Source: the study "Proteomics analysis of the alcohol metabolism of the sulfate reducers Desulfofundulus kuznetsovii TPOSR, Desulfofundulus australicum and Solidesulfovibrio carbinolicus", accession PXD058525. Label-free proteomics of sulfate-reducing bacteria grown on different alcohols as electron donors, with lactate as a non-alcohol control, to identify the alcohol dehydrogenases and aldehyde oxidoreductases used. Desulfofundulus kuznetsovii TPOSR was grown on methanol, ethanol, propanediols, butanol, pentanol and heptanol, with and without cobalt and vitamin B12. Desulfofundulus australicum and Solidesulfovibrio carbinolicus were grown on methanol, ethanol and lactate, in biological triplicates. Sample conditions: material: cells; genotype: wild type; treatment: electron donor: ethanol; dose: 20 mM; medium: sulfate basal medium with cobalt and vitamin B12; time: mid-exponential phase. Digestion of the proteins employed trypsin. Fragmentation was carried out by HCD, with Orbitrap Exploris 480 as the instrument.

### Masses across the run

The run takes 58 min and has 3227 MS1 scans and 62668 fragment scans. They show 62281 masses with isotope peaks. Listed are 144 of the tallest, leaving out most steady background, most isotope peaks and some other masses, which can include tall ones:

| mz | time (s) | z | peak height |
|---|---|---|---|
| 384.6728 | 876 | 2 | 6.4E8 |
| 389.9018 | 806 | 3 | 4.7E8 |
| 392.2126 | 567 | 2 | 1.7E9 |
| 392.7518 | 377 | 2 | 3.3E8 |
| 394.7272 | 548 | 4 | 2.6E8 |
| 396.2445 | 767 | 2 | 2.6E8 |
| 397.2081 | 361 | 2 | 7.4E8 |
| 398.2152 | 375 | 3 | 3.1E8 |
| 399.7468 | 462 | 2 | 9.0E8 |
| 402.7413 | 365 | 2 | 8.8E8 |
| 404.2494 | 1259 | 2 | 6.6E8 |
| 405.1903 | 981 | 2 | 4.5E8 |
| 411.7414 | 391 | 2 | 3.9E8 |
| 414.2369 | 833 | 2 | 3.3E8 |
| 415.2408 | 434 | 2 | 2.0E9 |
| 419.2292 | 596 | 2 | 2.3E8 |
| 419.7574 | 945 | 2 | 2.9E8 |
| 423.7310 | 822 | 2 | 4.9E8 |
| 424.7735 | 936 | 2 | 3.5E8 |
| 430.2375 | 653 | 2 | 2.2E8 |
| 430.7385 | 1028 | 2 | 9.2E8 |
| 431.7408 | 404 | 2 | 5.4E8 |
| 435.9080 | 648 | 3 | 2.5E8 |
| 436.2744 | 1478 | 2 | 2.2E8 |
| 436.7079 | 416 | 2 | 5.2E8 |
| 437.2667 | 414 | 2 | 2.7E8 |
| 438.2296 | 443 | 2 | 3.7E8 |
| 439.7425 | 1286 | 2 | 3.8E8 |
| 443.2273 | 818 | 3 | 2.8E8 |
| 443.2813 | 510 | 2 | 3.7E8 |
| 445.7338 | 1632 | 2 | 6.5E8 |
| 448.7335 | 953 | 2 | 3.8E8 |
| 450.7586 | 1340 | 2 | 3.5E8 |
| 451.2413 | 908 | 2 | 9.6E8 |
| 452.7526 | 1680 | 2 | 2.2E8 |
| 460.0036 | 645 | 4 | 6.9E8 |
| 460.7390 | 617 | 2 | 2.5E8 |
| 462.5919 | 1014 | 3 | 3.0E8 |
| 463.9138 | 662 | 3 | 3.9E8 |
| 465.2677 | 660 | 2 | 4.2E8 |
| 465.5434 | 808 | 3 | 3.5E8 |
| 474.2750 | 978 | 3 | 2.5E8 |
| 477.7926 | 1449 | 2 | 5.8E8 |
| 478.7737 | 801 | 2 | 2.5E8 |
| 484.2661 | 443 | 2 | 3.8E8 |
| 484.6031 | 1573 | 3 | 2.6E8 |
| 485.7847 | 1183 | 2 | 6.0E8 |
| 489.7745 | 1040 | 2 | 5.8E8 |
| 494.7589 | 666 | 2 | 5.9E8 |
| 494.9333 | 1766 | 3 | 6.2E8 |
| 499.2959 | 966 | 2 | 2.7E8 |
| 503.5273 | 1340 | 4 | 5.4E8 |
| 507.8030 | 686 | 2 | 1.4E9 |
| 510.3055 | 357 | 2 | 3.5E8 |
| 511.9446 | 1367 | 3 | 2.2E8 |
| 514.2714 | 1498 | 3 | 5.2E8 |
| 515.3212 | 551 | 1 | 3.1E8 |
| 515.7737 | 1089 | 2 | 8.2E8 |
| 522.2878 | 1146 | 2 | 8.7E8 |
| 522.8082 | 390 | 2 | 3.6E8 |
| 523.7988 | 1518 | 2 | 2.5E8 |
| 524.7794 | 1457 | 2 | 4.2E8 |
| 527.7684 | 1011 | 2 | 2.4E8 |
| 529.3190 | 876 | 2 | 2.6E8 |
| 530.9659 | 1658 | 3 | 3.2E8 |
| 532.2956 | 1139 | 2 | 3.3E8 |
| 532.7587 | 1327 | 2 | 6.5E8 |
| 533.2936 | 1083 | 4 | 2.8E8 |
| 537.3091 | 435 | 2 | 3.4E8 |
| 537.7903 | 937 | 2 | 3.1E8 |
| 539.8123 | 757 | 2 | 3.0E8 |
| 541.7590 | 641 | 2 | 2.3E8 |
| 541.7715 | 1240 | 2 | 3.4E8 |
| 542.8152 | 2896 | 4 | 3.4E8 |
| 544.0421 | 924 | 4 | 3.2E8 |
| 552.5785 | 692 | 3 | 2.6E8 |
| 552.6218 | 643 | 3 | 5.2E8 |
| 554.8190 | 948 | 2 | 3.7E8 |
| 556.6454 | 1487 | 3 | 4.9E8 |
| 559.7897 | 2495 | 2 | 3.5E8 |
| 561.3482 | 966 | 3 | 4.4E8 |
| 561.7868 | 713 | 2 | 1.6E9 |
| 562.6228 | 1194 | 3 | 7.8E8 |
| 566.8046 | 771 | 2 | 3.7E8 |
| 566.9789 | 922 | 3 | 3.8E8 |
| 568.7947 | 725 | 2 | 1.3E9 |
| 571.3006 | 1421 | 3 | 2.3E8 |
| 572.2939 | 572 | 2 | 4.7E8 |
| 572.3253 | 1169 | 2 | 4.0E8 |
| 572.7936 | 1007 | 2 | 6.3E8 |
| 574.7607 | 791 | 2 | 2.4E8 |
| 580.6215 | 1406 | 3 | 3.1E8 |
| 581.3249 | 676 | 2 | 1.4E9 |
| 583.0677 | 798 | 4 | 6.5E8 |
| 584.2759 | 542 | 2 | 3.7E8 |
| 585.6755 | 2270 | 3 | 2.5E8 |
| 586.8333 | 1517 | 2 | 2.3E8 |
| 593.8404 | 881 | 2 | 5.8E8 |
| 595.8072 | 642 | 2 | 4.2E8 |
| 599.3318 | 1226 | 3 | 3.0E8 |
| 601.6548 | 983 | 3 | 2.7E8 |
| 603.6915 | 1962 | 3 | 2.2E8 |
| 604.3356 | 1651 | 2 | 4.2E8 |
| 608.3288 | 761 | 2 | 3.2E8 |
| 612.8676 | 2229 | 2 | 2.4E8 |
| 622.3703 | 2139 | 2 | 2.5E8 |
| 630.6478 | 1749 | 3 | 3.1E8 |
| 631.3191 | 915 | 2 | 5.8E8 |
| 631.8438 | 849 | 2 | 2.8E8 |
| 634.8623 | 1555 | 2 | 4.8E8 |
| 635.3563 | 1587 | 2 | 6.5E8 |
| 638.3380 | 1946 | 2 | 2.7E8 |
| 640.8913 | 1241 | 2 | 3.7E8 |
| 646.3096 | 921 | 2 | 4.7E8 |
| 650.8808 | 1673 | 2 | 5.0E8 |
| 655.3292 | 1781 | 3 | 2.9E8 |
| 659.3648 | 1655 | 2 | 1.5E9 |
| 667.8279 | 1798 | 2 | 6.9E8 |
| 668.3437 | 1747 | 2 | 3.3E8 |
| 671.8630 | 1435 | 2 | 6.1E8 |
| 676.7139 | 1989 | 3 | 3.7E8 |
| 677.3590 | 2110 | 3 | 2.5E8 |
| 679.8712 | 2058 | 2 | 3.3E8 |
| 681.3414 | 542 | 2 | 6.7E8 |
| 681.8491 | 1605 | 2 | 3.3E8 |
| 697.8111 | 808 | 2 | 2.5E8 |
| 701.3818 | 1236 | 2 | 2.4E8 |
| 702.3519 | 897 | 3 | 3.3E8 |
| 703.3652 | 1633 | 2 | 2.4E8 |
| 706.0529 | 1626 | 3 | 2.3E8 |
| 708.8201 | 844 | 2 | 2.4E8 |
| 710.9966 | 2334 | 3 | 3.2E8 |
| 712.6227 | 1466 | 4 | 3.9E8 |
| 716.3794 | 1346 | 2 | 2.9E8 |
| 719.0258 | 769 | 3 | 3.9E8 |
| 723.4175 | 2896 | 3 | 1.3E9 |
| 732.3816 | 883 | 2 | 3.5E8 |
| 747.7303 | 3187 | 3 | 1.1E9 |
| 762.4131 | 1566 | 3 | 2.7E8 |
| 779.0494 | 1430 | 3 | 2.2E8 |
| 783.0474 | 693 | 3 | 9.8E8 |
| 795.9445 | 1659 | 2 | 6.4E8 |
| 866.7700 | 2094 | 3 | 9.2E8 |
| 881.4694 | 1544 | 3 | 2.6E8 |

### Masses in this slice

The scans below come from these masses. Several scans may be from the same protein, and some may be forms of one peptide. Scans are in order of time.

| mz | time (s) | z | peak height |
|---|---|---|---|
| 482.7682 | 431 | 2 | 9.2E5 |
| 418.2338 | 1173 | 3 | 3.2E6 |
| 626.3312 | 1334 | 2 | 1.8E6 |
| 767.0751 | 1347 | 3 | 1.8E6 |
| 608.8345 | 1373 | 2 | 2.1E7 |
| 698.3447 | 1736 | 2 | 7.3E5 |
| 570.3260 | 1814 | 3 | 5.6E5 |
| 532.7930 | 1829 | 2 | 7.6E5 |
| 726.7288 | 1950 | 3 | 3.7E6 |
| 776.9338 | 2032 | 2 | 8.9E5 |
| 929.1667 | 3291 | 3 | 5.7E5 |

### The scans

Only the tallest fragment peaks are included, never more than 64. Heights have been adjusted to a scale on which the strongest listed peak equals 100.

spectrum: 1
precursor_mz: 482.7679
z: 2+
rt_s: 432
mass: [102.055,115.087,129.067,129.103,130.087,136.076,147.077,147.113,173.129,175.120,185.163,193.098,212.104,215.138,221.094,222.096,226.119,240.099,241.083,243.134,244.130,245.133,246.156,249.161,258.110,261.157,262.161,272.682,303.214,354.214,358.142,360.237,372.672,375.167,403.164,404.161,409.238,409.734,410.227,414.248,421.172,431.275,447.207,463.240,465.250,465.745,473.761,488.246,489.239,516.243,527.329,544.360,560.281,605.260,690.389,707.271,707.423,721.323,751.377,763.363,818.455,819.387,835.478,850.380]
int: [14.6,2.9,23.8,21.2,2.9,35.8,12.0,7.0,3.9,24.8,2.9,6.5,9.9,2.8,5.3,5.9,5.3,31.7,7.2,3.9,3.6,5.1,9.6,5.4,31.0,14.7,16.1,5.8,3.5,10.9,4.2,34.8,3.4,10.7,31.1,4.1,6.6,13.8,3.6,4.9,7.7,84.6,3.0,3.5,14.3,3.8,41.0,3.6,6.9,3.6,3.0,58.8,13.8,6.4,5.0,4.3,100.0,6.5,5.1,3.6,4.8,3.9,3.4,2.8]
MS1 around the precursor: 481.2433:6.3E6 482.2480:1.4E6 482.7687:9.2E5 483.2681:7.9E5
Best candidate: EQYLAGKR
Match probability: 0.98
Ions assigned: 175.120: y(1), 303.214: y(2), 360.237: y(3), 431.275: y(4), 544.360: y(5), 272.682: y(5)^2, 707.423: y(6), 354.214: y(6)^2, 835.478: y(7), 258.110: b(2), 421.172: b(3), 414.248: y(4)-17, 527.329: y(5)-17, 690.389: y(6)-17, 818.455: y(7)-17, 409.734: y(7)-17^2, 240.099: b(2)-18, 241.083: b(2)-17, 403.164: b(3)-18, 516.243: b(4)-18, 102.055: a(1), 473.761: prec-18^2, 129.067: int. AG, 136.076: Y immonium

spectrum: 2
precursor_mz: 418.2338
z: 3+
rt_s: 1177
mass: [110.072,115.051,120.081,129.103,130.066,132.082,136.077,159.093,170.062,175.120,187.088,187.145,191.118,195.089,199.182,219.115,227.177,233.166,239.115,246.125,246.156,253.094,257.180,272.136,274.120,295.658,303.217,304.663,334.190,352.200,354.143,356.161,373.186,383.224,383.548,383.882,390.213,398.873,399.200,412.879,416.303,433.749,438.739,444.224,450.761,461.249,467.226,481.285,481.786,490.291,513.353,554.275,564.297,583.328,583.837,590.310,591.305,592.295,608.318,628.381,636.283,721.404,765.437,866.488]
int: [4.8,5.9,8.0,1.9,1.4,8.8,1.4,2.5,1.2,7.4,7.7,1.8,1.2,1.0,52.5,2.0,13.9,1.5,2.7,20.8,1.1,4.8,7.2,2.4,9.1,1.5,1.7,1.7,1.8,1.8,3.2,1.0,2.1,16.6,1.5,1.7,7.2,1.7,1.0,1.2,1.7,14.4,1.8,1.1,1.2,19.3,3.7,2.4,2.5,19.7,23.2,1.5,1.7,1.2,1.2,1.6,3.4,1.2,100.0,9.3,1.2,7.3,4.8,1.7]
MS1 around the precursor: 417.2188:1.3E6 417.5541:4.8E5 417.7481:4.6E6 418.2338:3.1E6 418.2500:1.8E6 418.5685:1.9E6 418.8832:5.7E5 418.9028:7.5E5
Best candidate: SWLTHDPLKR
Match probability: 0.99
Ions assigned: 175.120: y(1), 303.217: y(2), 416.303: y(3), 513.353: y(4), 257.180: y(4)^2, 628.381: y(5), 765.437: y(6), 383.224: y(6)^2, 866.488: y(7), 433.749: y(7)^2, 490.291: y(8)^2, 583.328: y(9)^2, 274.120: b(2), 481.285: y(8)-18^2, 246.125: a(2), 334.190: int. LTH-18, 352.200: int. LTH, 354.143: int. THD, 467.226: int. LTHD, 110.072: H immonium, 159.093: W immonium, 481.786: y(8)-18^2 isotope

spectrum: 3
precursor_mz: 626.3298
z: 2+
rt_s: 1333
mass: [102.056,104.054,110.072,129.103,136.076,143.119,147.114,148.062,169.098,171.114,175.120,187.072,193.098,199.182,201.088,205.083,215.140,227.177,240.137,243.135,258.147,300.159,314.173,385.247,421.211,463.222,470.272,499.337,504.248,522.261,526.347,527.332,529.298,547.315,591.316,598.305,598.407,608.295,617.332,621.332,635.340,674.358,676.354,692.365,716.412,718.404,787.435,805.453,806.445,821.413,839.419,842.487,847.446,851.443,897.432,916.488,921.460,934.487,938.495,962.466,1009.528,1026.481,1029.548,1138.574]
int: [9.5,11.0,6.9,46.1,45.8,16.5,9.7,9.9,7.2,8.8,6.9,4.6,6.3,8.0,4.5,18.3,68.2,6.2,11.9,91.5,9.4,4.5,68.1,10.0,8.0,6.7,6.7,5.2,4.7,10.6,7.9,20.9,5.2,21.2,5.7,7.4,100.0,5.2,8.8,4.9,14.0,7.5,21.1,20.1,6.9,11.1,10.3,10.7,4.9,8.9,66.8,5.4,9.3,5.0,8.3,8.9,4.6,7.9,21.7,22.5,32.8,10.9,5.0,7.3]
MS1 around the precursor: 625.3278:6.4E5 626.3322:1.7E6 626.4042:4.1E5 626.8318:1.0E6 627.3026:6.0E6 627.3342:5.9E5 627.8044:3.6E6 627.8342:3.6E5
Best candidate: LEAVYEKTLGE
Match probability: 0.99
Ions assigned: 148.062: y(1), 205.083: y(2), 547.315: y(5), 676.354: y(6), 839.419: y(7), 938.495: y(8), 1009.528: y(9), 1138.574: y(10), 243.135: b(2), 314.173: b(3), 934.487: b(8), 187.072: y(2)-18, 300.159: y(3)-18, 529.298: y(5)-18, 821.413: y(7)-18, 921.460: y(8)-17, 916.488: b(8)-18, 215.140: a(2), 617.332: prec-18^2, 143.119: int. AV-28, 171.114: int. AV, 201.088: int. EA, 240.137: int. EK-18, 258.147: int. EK, 421.211: int. YEK, 463.222: int. EAVY, 522.261: int. YEKT, 102.056: E immonium, 136.076: Y immonium

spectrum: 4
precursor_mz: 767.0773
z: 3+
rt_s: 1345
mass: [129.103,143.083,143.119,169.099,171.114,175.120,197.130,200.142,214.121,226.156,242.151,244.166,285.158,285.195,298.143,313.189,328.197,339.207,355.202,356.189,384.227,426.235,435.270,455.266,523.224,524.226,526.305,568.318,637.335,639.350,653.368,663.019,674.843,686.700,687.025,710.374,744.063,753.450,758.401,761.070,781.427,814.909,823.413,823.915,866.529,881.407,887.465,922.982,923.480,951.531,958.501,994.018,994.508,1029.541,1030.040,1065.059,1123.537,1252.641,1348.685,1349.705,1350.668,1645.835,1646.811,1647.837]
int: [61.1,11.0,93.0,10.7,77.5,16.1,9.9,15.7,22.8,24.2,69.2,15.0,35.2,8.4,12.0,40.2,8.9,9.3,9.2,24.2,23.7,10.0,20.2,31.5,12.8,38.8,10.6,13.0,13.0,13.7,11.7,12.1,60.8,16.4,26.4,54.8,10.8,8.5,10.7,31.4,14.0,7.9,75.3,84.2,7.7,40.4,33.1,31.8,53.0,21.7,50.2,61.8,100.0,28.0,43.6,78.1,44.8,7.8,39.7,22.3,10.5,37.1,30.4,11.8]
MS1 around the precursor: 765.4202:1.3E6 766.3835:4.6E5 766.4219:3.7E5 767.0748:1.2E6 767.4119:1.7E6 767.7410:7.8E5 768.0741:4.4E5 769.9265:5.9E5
Best candidate: AVAAAAAKPAEPKEIDESDFLR
Match probability: 0.99
Ions assigned: 175.120: y(1), 435.270: y(3), 637.335: y(5), 881.407: y(7), 1123.537: y(9), 1348.685: y(11), 674.843: y(11)^2, 1645.835: y(14), 823.413: y(14)^2, 887.465: y(15)^2, 922.982: y(16)^2, 958.501: y(17)^2, 994.018: y(18)^2, 1029.541: y(19)^2, 1065.059: y(20)^2, 710.374: y(20)^3, 171.114: b(2), 242.151: b(3), 313.189: b(4), 384.227: b(5), 455.266: b(6), 526.305: b(7), 951.531: b(11), 653.368: b(14)^2, 814.909: y(14)-17^2, 143.119: a(2), 285.195: a(4), 761.070: prec-18^3, 143.083: int. AA, 169.099: int. PA, 200.142: int. AK, 214.121: int. AAA, 226.156: int. KP, 285.158: int. AAAA, 298.143: int. PAE, 355.202: int. EPK, 426.235: int. KPAE, 823.915: y(14)^2 isotope, 923.480: y(16)^2 isotope, 1030.040: y(19)^2 isotope

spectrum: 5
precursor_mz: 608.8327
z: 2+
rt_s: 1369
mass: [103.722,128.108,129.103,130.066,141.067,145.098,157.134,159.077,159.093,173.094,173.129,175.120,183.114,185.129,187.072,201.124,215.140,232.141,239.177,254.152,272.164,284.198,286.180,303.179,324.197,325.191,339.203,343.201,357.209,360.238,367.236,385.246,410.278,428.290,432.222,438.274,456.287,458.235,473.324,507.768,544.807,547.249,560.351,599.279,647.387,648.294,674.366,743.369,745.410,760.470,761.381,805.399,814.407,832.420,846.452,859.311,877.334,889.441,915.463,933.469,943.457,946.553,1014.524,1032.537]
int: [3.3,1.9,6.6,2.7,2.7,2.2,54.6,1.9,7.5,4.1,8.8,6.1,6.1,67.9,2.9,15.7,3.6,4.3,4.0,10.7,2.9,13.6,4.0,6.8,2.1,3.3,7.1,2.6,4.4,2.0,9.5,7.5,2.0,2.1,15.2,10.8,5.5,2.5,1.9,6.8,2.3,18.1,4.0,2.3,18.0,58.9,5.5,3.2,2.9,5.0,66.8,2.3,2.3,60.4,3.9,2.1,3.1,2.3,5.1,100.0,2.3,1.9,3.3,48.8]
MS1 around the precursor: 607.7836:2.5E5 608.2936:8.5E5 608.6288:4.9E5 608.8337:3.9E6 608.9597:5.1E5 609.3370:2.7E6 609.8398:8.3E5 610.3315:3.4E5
Best candidate: AIVTALTDEAGR
Match probability: 0.99
Ions assigned: 175.120: y(1), 232.141: y(2), 303.179: y(3), 432.222: y(4), 547.249: y(5), 648.294: y(6), 761.381: y(7), 832.420: y(8), 933.469: y(9), 1032.537: y(10), 185.129: b(2), 284.198: b(3), 385.246: b(4), 456.287: b(5), 743.369: y(7)-18, 814.407: y(8)-18, 915.463: y(9)-18, 458.235: y(9)-18^2, 1014.524: y(10)-18, 507.768: y(10)-18^2, 367.236: b(4)-18, 438.274: b(5)-18, 157.134: a(2), 428.290: a(5), 145.098: int. TA-28, 173.094: int. TA, 173.129: int. VT-28, 183.114: int. VT-18, 201.124: int. VT, 215.140: int. LT, 254.152: int. VTA-18, 272.164: int. VTA, 286.180: int. TAL

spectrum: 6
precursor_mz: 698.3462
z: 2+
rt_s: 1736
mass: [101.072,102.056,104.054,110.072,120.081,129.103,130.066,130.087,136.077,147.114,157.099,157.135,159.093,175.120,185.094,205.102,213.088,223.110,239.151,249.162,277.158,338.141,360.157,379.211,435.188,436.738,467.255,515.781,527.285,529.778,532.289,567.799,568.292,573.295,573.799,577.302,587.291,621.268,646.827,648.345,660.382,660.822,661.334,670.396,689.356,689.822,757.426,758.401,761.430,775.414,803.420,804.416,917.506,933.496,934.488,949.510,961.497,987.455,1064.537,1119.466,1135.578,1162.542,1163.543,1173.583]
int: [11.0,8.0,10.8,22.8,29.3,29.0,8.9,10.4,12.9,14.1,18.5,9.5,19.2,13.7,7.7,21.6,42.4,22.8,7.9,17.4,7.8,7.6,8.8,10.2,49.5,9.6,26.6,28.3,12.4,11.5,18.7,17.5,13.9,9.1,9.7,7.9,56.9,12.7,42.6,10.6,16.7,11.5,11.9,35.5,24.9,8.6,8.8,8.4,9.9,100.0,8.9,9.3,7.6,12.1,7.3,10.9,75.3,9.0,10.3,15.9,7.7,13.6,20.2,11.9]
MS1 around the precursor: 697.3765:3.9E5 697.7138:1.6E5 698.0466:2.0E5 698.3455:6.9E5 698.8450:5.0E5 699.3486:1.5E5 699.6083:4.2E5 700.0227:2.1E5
Best candidate: VRFEKDWPDFG
Match probability: 0.99
Ions assigned: 223.110: y(2), 338.141: y(3), 435.188: y(4), 621.268: y(5), 532.289: b(4), 660.382: b(5), 775.414: b(6), 961.497: b(7), 529.778: b(8)^2, 1173.583: b(9), 587.291: b(9)^2, 660.822: b(10)^2, 239.151: b(2)-17, 758.401: b(6)-17, 379.211: b(6)-18^2, 933.496: a(7), 689.822: prec-17^2, 360.157: int. PDF, 102.056: E immonium, 120.081: F immonium, 159.093: W immonium

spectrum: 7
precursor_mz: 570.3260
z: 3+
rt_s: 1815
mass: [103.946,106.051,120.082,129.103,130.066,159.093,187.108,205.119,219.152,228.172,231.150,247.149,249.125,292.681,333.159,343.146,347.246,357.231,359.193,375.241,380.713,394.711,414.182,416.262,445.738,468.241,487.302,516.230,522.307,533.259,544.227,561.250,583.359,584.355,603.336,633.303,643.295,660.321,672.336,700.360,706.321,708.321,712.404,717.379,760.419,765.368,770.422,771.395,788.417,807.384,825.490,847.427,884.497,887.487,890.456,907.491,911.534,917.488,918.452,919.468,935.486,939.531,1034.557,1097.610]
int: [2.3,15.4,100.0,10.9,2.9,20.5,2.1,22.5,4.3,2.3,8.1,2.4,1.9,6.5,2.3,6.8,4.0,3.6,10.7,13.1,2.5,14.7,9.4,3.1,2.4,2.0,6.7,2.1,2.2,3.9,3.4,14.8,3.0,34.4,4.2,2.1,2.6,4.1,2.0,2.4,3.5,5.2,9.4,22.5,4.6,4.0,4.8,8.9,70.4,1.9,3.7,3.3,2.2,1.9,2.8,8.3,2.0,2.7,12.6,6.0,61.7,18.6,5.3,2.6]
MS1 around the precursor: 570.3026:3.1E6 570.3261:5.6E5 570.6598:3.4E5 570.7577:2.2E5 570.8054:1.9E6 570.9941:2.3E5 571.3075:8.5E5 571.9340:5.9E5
Best candidate: RLIAEELNWPAVAAR
Match probability: 0.99
Ions assigned: 416.262: y(4), 487.302: y(5), 584.355: y(6), 292.681: y(6)^2, 583.359: b(5), 712.404: b(6), 825.490: b(7), 939.531: b(8), 219.152: b(4)-17^2, 911.534: a(8), 159.093: W immonium

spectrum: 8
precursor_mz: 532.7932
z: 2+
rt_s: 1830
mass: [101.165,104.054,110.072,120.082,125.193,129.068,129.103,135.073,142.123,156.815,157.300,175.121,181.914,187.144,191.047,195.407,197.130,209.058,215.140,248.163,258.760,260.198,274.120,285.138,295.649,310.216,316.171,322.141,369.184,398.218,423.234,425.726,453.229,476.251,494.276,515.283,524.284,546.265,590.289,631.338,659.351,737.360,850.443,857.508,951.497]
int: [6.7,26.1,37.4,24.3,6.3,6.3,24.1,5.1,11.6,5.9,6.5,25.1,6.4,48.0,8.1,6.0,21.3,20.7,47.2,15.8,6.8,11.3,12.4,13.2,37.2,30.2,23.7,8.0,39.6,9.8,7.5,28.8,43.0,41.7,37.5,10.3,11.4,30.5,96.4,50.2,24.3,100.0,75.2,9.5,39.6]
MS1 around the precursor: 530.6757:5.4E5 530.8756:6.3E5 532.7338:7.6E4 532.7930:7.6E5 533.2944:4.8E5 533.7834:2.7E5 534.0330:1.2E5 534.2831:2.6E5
Best candidate: LTLFHFMR
Match probability: 0.99
Ions assigned: 175.121: y(1), 453.229: y(3), 590.289: y(4), 295.649: y(4)^2, 737.360: y(5), 369.184: y(5)^2, 850.443: y(6), 425.726: y(6)^2, 951.497: y(7), 476.251: y(7)^2, 215.140: b(2), 197.130: b(2)-18, 310.216: b(3)-18, 187.144: a(2), 524.284: prec-17^2, 285.138: int. FH, 398.218: int. LFH, 104.054: M immonium, 110.072: H immonium, 120.082: F immonium

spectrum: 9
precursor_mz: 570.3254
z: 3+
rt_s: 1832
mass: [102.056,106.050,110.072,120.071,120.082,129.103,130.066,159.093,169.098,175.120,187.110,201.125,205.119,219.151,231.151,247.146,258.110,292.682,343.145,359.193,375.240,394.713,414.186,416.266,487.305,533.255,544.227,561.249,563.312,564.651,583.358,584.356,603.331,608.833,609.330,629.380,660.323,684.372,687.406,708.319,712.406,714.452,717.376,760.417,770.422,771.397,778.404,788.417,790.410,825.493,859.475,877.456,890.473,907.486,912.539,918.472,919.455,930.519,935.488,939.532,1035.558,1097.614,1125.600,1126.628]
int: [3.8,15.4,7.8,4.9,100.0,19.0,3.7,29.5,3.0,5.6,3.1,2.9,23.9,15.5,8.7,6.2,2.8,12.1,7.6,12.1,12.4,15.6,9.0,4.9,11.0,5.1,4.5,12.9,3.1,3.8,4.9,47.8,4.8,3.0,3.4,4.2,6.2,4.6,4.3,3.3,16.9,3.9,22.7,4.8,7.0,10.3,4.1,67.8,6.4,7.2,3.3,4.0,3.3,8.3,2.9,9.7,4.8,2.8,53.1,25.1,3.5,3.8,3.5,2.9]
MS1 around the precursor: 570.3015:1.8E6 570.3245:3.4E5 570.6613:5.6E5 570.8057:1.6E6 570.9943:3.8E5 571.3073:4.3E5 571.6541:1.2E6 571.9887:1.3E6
The same precursor as scan 7 and at about the same time. The peaks in common include that scan's b(5), b(6), b(7), b(8), y(4), y(5), y(6) and y(6)^2.
Best candidate: RLIAEELNWPAVAAR
Match probability: 0.99
Ions assigned: 175.120: y(1), 416.266: y(4), 487.305: y(5), 584.356: y(6), 292.682: y(6)^2, 1126.628: y(10), 583.358: b(5), 712.406: b(6), 825.493: b(7), 939.532: b(8), 1125.600: b(9), 563.312: b(9)^2, 219.151: b(4)-17^2, 603.331: b(10)-17^2, 1097.614: a(9), 564.651: prec-17^3, 102.056: E immonium, 159.093: W immonium

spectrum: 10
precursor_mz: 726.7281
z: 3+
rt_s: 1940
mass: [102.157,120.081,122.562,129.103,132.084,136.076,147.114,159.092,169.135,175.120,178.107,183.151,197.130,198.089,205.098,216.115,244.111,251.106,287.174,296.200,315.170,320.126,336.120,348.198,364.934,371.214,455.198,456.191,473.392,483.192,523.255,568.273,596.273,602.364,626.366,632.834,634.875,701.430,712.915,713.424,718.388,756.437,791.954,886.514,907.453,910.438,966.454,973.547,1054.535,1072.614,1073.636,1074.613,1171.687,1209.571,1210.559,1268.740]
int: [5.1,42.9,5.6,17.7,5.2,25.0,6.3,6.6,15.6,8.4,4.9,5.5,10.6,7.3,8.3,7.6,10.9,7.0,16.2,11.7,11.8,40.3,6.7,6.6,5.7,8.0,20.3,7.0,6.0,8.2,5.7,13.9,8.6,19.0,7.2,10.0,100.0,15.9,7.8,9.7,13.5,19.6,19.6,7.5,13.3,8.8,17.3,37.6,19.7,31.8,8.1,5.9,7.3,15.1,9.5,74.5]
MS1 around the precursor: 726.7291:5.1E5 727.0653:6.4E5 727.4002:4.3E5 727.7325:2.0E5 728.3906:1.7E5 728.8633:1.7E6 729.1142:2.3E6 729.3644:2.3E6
Best candidate: FGDYLASGVPVVSNAVGEIKR
Match probability: 0.99
Ions assigned: 175.120: y(1), 602.364: y(5), 701.430: y(6), 886.514: y(8), 973.547: y(9), 1072.614: y(10), 1171.687: y(11), 1268.740: y(12), 634.875: y(12)^2, 712.915: y(14)^2, 756.437: y(15)^2, 791.954: y(16)^2, 205.098: b(2), 320.126: b(3), 483.192: b(4), 596.273: b(5), 910.438: b(9), 626.366: y(12)-17^2, 455.198: a(4), 169.135: int. VP-28, 197.130: int. VP, 296.200: int. VPV, 315.170: int. ASGV, 336.120: int. GDY, 120.081: F immonium, 136.076: Y immonium

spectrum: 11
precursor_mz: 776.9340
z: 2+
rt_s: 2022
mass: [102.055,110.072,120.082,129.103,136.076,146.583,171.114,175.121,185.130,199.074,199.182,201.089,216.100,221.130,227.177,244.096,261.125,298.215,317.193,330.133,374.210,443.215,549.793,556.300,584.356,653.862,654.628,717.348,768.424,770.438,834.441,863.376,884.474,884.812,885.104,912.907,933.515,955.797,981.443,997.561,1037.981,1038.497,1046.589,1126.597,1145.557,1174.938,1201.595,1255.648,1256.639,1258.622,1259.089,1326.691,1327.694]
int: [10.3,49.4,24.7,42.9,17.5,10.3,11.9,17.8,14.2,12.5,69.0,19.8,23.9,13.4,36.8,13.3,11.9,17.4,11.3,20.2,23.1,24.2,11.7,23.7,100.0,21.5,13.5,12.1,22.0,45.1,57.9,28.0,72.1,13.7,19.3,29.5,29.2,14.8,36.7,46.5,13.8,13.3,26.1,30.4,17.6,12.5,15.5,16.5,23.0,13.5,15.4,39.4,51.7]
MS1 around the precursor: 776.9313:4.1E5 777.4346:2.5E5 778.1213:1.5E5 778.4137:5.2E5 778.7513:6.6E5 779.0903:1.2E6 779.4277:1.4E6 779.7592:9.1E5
Compared with scan 9, the neutral mass is about 156.10 Da lighter. Recurring here: that scan's y(1) and y(6). Moved by the same mass: that scan's b(6) to 556.300 (b(5) here).
Best candidate: LIAEELNWPAVAAR
Match probability: 0.99
Ions assigned: 175.121: y(1), 317.193: y(3), 584.356: y(6), 770.438: y(7), 884.474: y(8), 997.561: y(9), 1126.597: y(10), 1255.648: y(11), 1326.691: y(12), 227.177: b(2), 298.215: b(3), 556.300: b(5), 199.182: a(2), 768.424: prec-17^2, 330.133: int. AEE, 443.215: int. IAEE, 102.055: E immonium, 1327.694: y(12) isotope

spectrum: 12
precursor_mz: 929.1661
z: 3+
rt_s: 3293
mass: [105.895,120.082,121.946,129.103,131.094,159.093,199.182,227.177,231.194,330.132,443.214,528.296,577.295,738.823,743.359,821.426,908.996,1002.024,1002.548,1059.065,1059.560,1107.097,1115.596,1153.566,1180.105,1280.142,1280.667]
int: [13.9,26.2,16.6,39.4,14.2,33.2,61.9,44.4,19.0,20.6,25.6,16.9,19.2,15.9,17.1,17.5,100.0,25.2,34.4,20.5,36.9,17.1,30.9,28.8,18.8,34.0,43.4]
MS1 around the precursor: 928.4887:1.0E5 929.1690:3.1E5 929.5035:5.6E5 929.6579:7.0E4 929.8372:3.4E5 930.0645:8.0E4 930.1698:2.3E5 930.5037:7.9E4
Best candidate: LIAEELNWPAVAARLEAVYEKTLGE
Match probability: 0.90
Ions assigned: 908.996: y(17)^2, 1002.024: y(18)^2, 1059.065: y(19)^2, 1115.596: y(20)^2, 1180.105: y(21)^2, 1280.142: y(23)^2, 227.177: b(2), 1107.097: y(20)-17^2, 199.182: a(2), 443.214: int. IAEE, 159.093: W immonium, 1059.560: y(19)^2 isotope

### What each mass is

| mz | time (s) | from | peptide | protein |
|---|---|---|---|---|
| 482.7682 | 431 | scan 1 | EQYLAGKR | DNA mismatch repair protein MutS (A0A4P6HII4) |
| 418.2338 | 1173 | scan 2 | SWLTHDPLKR | DNA mismatch repair protein MutS (A0A4P6HII4) |
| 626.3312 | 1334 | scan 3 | LEAVYEKTLGE | Glycosyl transferase (A0A4P6HHF6) |
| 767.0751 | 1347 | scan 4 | AVAAAAAKPAEPKEIDESDFLR | DNA mismatch repair protein MutS (A0A4P6HII4) |
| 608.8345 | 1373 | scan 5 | AIVTALTDEAGR | Glycosyl transferase (A0A4P6HHF6) |
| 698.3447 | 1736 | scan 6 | VRFEKDWPDFG | DNA mismatch repair protein MutS (A0A4P6HII4) |
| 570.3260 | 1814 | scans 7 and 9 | RLIAEELNWPAVAAR | Glycosyl transferase (A0A4P6HHF6) |
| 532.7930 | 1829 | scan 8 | LTLFHFMR | DNA mismatch repair protein MutS (A0A4P6HII4) |
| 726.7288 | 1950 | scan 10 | FGDYLASGVPVVSNAVGEIKR | Glycosyl transferase (A0A4P6HHF6) |
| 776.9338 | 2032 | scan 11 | LIAEELNWPAVAAR | Glycosyl transferase (A0A4P6HHF6) |
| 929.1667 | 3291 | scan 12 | LIAEELNWPAVAARLEAVYEKTLGE | Glycosyl transferase (A0A4P6HHF6) |

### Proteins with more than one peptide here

- Scans 1, 2, 4, 6 and 8: 5 peptides of DNA mismatch repair protein MutS (C3Y92_06815, A0A4P6HII4, Solidesulfovibrio carbinolicus). These scans cover residues 35-56, 154-169, 194-203 and 235-245 of its 245 residues.
- Scans 3, 5, 7, 9, 10, 11 and 12: 6 peptides of Glycosyl transferase (C3Y92_01140, A0A4P6HHF6, Solidesulfovibrio carbinolicus). These scans cover residues 303-323, 345-356 and 365-390 of its 390 residues.